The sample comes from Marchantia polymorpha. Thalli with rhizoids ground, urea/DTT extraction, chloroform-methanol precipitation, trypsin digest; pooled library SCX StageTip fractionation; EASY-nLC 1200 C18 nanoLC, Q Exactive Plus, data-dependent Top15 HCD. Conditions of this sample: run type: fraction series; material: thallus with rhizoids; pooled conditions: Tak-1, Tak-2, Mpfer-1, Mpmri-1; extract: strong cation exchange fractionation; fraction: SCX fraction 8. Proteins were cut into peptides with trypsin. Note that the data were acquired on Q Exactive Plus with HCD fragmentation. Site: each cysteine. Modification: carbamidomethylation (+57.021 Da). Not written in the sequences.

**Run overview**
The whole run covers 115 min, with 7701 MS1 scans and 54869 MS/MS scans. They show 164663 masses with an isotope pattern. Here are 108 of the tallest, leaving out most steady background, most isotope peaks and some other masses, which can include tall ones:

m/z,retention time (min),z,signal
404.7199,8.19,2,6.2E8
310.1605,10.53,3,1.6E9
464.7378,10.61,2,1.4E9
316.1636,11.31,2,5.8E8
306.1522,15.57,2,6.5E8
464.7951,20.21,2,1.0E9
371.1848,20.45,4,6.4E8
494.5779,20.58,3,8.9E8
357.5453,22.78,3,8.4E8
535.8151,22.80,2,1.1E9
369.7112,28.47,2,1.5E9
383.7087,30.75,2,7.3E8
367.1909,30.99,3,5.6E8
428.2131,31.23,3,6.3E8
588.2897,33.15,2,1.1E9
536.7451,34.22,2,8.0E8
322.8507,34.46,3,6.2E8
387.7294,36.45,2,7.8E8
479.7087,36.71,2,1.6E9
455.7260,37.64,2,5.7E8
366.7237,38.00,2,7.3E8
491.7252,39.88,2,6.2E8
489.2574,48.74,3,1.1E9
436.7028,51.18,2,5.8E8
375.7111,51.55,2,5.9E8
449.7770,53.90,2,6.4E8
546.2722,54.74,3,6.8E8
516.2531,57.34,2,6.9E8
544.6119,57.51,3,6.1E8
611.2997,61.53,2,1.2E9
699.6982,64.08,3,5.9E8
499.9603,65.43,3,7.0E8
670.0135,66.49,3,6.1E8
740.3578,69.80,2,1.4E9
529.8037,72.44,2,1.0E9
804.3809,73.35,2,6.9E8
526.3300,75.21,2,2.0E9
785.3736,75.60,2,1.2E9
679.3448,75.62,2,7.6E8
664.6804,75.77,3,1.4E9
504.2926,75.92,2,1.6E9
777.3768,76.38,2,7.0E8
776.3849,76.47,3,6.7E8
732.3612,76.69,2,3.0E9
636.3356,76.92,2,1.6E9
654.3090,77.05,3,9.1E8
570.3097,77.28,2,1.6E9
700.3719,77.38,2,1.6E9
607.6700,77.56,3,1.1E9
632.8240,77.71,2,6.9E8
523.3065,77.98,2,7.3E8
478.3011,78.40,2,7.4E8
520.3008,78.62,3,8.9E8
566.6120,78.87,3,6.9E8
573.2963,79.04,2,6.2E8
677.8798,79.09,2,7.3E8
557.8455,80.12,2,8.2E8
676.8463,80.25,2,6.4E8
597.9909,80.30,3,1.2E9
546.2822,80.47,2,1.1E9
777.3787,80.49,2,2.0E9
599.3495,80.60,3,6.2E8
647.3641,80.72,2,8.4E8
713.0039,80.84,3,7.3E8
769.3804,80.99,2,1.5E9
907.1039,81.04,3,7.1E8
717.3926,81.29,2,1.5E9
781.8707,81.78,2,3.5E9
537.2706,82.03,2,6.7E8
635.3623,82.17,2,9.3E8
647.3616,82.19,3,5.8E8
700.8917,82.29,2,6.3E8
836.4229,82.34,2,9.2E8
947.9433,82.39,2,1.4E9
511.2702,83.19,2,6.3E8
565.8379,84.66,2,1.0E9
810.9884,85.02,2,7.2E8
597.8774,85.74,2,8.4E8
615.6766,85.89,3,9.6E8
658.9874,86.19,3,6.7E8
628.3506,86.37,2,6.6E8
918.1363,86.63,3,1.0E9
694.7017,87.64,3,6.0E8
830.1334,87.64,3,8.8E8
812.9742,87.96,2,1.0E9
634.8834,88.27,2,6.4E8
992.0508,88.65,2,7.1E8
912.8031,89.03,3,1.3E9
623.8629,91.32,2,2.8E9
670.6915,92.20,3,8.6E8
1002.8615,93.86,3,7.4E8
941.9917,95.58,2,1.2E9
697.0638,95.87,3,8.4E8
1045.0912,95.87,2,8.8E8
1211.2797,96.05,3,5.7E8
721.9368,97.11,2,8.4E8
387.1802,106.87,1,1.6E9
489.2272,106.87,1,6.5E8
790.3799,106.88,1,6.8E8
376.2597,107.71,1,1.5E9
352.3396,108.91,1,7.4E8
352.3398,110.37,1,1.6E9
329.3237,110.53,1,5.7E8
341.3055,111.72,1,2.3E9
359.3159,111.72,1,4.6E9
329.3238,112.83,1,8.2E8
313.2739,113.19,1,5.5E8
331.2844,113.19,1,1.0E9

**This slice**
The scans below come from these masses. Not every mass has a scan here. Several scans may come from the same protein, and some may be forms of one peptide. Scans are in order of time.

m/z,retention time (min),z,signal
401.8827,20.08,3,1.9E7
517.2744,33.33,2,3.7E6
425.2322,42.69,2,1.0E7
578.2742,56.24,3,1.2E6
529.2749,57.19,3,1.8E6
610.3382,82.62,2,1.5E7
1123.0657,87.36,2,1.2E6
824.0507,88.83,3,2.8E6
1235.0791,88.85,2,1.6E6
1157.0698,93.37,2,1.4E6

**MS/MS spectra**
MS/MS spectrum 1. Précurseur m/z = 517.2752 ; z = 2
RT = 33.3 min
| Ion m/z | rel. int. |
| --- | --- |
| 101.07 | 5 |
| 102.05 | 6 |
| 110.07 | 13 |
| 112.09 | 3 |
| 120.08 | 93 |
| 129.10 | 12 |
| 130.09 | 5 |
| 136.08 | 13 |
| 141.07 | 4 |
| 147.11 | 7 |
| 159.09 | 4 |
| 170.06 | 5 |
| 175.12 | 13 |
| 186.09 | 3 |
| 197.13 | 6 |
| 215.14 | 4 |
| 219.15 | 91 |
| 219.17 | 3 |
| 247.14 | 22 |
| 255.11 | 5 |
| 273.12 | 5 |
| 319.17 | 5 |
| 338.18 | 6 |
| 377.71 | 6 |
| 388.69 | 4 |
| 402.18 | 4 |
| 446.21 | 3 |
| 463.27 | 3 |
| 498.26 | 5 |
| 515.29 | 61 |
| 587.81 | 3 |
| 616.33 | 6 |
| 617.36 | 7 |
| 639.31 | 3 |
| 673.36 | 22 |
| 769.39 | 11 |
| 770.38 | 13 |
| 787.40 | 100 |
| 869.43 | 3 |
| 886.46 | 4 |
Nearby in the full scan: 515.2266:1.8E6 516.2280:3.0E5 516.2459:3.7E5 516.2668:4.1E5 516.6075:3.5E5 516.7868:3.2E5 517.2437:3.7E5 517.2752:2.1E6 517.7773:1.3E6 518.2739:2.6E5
Fragment annotation: y1 +R (175.12), y3 +GS (319.17), y5 +PV (515.29), y6 +T (616.33), y7 +G (673.36), y8 +N (787.40), y9 +V (886.46), b2 +FV (247.14), y5-NH3 (498.26), y8-H2O (769.39), y8-NH3 (770.38), a2 (219.15), int PV (197.13), int NGT-H2O (255.11), int NGT (273.12), imm(R-NH3) (112.09), imm(F) (120.08)
Call: FVNGTPVGSR
Reliability: 99%
Runners-up: none in contention
From: Uncharacterized protein (AXG93_673s1050, A0A176WI98)

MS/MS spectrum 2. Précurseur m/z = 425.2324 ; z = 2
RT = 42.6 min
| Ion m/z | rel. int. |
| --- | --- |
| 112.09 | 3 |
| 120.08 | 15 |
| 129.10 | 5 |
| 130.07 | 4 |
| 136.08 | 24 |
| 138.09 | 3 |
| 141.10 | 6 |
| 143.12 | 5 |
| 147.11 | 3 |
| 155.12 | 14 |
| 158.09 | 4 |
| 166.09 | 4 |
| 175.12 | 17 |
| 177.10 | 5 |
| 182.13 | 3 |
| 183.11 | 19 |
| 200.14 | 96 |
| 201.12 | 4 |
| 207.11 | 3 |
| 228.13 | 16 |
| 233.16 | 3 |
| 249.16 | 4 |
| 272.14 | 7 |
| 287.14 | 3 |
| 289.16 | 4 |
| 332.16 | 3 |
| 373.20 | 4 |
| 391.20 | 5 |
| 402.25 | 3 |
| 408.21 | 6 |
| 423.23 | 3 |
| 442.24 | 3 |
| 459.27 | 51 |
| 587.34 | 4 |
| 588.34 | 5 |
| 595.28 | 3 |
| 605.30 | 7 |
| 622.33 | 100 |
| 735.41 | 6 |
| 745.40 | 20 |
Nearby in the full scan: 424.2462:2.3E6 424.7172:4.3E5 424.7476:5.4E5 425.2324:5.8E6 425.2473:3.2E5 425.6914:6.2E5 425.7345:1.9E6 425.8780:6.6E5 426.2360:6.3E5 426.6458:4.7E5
Fragment annotation: y1 +R (175.12), y2 +N (289.16), y3 +L (402.25), y4 +G (459.27), y5 +Y (622.33), b2 +NL (228.13), b3 +Y (391.20), y1-NH3 (158.09), y2-NH3 (272.14), y4-NH3 (442.24), y5-NH3 (605.30), a2 (200.14), imm(R-NH3) (112.09), imm(Y) (136.08)
Call: NLYGLNR
Reliability: 99%
Runners-up: none in contention
From: Uncharacterized protein (AXG93_673s1050, A0A176WI98)

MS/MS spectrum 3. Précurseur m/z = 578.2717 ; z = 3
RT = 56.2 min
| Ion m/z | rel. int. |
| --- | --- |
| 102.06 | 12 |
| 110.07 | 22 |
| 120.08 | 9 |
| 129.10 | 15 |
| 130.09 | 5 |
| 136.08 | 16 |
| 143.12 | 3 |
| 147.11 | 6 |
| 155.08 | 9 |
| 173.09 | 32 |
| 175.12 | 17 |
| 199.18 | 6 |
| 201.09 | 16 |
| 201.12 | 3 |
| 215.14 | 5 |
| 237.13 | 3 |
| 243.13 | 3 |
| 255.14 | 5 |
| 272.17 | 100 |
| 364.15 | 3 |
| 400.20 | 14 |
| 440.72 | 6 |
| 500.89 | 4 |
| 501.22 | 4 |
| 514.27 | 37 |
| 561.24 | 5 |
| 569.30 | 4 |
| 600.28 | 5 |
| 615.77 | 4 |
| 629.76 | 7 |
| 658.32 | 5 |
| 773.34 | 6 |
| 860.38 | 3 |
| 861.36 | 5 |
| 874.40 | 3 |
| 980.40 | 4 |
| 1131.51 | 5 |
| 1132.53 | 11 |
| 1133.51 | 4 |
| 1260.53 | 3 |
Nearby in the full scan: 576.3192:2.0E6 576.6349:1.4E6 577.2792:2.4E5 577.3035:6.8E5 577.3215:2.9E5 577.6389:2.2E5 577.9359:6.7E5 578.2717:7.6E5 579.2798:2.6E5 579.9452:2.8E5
Fragment annotation: y1 +R (175.12), y2 +P (272.17), y6 (658.32), y7 +D (773.34), y10 +PYV (1132.53), b2 +AE (201.09), b3 +Y (364.15), b5 +VH (600.28), b7 +PY (860.38), b10 +VDG (1131.51), y2-NH3 (255.14), a2 (173.09), int VH (237.13), int YVH (400.20), imm(E) (102.06), imm(H) (110.07), imm(Y) (136.08)
Call: AEYVHPYVDGVDDPR via the M+1 peak
Reliability: 99%
Runners-up: none in contention
From: Uncharacterized protein (AXG93_673s1050, A0A176WI98)

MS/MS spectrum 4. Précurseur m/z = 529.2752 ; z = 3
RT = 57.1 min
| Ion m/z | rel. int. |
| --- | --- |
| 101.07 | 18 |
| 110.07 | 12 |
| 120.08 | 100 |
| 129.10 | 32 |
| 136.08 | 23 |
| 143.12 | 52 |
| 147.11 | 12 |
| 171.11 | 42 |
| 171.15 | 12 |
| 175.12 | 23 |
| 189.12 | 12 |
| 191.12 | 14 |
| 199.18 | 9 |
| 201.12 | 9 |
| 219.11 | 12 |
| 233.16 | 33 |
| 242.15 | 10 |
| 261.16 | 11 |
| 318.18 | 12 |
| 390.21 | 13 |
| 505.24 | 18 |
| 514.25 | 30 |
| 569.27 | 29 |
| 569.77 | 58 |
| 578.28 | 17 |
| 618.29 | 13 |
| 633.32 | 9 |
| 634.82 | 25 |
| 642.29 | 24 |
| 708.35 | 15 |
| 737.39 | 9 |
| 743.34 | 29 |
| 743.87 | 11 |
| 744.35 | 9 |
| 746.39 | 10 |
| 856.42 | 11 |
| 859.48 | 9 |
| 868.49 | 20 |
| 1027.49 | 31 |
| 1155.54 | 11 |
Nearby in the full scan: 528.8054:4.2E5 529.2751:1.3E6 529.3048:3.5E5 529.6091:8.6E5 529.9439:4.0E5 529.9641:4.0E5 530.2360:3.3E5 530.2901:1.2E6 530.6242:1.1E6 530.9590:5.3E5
Fragment annotation: y1 +R (175.12), y3 +NT (390.21), y4 +D (505.24), y5 +H (642.29), y6 +T (743.34), y7 +L (856.42), y9 +GN (1027.49), y9++ (514.25), y10 +Q (1155.54), y10++ (578.28), y11++ +L (634.82), y12++ +F (708.35), y13++ +A (743.87), b2 +VA (171.11), b3 +F (318.18), y10-H2O++ (569.27), y10-NH3++ (569.77), a2 (143.12), int AF-CO (191.12), int AF (219.11), int FL-CO (233.16), int LQ (242.15), int FL (261.16), imm(Q) (101.07), imm(H) (110.07), imm(F) (120.08)
Call: VAFLQGNLTHDNTR
Reliability: 99%
Runners-up: none in contention
From: Uncharacterized protein (AXG93_673s1050, A0A176WI98)

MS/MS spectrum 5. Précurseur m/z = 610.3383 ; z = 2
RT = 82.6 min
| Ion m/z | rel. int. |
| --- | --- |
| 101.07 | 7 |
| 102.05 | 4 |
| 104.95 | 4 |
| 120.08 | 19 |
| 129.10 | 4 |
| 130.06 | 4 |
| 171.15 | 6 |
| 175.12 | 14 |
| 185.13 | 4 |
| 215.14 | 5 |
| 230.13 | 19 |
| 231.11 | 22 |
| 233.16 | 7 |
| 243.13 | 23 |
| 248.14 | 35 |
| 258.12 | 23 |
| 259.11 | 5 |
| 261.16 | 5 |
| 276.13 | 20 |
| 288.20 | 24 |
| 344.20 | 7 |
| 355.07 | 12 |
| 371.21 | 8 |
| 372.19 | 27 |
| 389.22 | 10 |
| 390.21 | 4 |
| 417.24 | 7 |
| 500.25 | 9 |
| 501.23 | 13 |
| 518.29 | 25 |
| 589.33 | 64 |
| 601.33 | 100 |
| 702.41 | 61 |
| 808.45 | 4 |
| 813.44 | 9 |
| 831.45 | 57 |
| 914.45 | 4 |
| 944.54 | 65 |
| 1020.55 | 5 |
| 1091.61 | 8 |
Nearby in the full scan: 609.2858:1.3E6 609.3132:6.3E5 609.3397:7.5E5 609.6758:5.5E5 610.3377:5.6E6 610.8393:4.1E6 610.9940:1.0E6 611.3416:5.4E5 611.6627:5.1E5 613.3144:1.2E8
Fragment annotation: y1 +R (175.12), y2 +L (288.20), y3 +E (417.24), y4 +T (518.29), y5 +A (589.33), y6 +L (702.41), y7 +E (831.45), y8 +L (944.54), y9 +F (1091.61), b2 +QF (276.13), b3 +L (389.22), y7-H2O (813.44), b2-H2O (258.12), b2-NH3 (259.11), b3-H2O (371.21), b3-NH3 (372.19), b4-H2O (500.25), b4-NH3 (501.23), b8-H2O (914.45), a1 (101.07), a2 (248.14), parent-H2O++ (601.33), int LA (185.13), int LE-CO (215.14), int FL-CO (233.16), int LE (243.13), int FL (261.16), imm(E) (102.05), imm(F) (120.08)
Call: QFLELATELR
Reliability: 99%
Runners-up: none in contention
From: Uncharacterized protein (AXG93_673s1050, A0A176WI98)

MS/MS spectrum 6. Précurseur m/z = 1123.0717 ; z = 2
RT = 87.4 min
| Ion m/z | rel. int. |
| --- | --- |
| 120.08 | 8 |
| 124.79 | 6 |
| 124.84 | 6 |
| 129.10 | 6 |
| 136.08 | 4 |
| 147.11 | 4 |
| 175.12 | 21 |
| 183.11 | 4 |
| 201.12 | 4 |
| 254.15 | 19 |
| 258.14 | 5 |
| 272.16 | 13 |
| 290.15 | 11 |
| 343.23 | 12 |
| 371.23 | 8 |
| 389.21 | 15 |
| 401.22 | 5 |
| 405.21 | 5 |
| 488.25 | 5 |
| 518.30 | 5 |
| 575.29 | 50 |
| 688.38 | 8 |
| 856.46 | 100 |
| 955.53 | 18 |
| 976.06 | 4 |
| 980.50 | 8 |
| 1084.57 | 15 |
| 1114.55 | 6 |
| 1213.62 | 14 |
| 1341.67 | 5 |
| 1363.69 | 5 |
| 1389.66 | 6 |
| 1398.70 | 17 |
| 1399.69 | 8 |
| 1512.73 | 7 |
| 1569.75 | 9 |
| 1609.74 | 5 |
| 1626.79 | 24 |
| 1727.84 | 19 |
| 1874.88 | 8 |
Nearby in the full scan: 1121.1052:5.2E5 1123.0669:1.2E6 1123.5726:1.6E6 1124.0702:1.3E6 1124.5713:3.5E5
Fragment annotation: y1 +R (175.12), y2 +D (290.15), y3 +V (389.21), y4 +W (575.29), y5 +I (688.38), y7 +PA (856.46), y8 +V (955.53), y9 +E (1084.57), y10 +E (1213.62), y11 +Q (1341.67), y12 +G (1398.70), y13 +N (1512.73), y14 +G (1569.75), y15 +G (1626.79), y16 +T (1727.84), y17 +F (1874.88), b2 +LS (201.12), b3 +A (272.16), b4 +V (371.23), b5 +F (518.30), b14 (1389.66), y15-NH3 (1609.74), b2-H2O (183.11), b3-H2O (254.15), a4 (343.23), parent-NH3++ (1114.55), int SAV (258.14), int SAVF (405.21), imm(F) (120.08)
Call: LSAVFTGGNGQEEVPAIWVDR
Reliability: 99%
Runners-up: none in contention
From: Uncharacterized protein (AXG93_673s1050, A0A176WI98)

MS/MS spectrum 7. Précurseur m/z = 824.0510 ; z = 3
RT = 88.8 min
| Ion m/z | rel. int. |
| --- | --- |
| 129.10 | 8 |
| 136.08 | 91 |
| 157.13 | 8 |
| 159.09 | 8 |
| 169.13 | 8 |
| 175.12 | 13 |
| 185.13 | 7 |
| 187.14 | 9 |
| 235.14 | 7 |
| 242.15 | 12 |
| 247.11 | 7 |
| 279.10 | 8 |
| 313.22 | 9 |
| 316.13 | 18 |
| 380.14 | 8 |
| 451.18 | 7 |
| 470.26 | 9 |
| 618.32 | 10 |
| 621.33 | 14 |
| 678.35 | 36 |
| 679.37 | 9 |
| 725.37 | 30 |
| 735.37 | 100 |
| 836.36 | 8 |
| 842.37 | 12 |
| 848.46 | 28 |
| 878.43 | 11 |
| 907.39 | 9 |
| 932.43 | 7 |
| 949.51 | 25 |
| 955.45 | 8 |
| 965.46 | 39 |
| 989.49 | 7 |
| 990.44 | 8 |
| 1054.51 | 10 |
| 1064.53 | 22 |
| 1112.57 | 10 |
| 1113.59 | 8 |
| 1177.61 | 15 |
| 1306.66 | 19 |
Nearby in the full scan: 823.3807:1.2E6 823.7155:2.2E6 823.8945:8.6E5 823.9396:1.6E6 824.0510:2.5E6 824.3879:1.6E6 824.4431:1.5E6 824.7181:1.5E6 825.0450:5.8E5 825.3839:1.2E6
Fragment annotation: y1 +R (175.12), y5 (621.33), y6 +G (678.35), y7 +G (735.37), y8 +L (848.46), y9 +T (949.51), y10 +Y (1112.57), b8 (836.36), b9 +A (907.39), b10-H2O (990.44), int LA-CO (157.13), int LA (185.13), int YD (279.10), int TYD (380.14), int ATYD (451.18), imm(Y) (136.08)
Call: YGGCLGDLATYDAYTLGGPYSVR via the M+1 peak
Reliability: 90%
Runners-up: none in contention
From: Uncharacterized protein (AXG93_673s1050, A0A176WI98)

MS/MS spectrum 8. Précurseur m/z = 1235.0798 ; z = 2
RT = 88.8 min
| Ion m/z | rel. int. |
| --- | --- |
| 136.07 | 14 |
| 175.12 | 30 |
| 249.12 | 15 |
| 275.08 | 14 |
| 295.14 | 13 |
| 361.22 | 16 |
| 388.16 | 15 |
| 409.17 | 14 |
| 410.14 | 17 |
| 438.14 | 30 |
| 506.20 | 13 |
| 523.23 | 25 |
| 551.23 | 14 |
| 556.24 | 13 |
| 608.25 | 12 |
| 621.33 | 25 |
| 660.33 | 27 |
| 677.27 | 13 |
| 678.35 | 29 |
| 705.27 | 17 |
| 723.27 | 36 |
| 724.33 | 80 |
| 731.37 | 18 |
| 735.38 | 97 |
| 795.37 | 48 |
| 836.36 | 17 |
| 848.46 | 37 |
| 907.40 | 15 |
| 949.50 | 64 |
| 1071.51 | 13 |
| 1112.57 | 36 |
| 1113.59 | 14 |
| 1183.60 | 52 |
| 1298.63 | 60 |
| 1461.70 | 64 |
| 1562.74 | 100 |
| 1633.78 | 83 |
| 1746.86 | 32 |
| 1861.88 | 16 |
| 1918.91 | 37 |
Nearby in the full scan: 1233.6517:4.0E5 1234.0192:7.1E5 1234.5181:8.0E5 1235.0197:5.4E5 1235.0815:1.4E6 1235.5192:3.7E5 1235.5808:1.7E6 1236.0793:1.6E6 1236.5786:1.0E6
Fragment annotation: y1 +R (175.12), y3 +SV (361.22), y5 +PY (621.33), y6 +G (678.35), y7 +G (735.38), y8 +L (848.46), y9 +T (949.50), y10 +Y (1112.57), y11 +A (1183.60), y12 +D (1298.63), y13 +Y (1461.70), y14 +T (1562.74), y15 +A (1633.78), y16 +L (1746.86), y17 +D (1861.88), y18 +G (1918.91), b4 (438.14), b5 +L (551.23), b6 +G (608.25), b7 +D (723.27), b8 +L (836.36), b9 +A (907.40), b7-H2O (705.27), a5 (523.23), int GGC (275.08), int GGCL (388.16), imm(Y) (136.07)
Call: YGGCLGDLATYDAYTLGGPYSVR
Reliability: 90%
Runners-up: none in contention
From: Uncharacterized protein (AXG93_673s1050, A0A176WI98)
Another precursor seems to contribute: TFTFDNM(ox)MNDYYIAPAFM(ox)DK (2+), giving b2 (249.12), y3 (409.17), y4 (556.24), y6 (724.33), y7 (795.37), y9 (1071.51)

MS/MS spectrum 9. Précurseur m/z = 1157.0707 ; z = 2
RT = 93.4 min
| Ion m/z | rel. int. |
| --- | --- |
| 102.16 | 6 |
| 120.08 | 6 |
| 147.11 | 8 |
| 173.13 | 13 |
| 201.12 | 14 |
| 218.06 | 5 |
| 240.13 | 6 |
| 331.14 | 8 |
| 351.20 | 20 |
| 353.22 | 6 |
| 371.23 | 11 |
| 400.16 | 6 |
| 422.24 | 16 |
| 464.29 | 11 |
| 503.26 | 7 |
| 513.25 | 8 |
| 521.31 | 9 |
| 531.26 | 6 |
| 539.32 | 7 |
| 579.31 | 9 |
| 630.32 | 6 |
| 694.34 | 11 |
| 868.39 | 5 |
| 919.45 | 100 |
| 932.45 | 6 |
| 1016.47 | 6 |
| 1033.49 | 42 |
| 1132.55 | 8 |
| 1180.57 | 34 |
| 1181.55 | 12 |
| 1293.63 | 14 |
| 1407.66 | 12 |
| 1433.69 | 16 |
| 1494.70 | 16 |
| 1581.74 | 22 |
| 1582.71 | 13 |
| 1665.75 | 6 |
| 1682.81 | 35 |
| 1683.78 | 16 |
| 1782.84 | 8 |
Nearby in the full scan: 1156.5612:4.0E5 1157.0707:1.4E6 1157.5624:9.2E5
Fragment annotation: y1 +K (147.11), y3 +GF (351.20), y4 +L (464.29), y5 +D (579.31), y6 +D (694.34), y8 +PQ (919.45), y9 +N (1033.49), y10 +F (1180.57), y11 +L (1293.63), y13 +SN (1494.70), y14 +S (1581.74), y15 +T (1682.81), b2 +SI (201.12), b4 +LG (371.23), b5 +C (531.26), b6 +V (630.32), b11 (1132.55), y9-NH3 (1016.47), y15-NH3 (1665.75), b4-H2O (353.22), b5-H2O (513.25), a2 (173.13), a5 (503.26), int GC (218.06), int LGC (331.14), imm(F) (120.08)
Call: SILGCVTSSNLFNPQDDLGFK via the M+1 peak
Reliability: 98%
Runners-up: none in contention
From: Uncharacterized protein (AXG93_673s1050, A0A176WI98)

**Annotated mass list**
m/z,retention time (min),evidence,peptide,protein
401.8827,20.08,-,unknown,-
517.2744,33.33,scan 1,FVNGTPVGSR,Uncharacterized protein (A0A176WI98)
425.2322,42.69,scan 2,NLYGLNR,Uncharacterized protein (A0A176WI98)
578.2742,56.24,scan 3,AEYVHPYVDGVDDPR via the M+1 peak,Uncharacterized protein (A0A176WI98)
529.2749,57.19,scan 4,VAFLQGNLTHDNTR,Uncharacterized protein (A0A176WI98)
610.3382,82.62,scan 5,QFLELATELR,Uncharacterized protein (A0A176WI98)
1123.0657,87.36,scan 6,LSAVFTGGNGQEEVPAIWVDR,Uncharacterized protein (A0A176WI98)
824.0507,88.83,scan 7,YGGCLGDLATYDAYTLGGPYSVR via the M+1 peak,Uncharacterized protein (A0A176WI98)
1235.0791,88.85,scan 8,YGGCLGDLATYDAYTLGGPYSVR,Uncharacterized protein (A0A176WI98)
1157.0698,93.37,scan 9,SILGCVTSSNLFNPQDDLGFK via the M+1 peak,Uncharacterized protein (A0A176WI98)

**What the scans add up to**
- Scans 1, 2, 3, 4, 5, 6, 7, 8 and 9: 8 peptides of Uncharacterized protein (AXG93_673s1050, A0A176WI98). These scans cover residues 481-523, 537-557, 622-645, 697-719 and 731-740 of its 837 residues.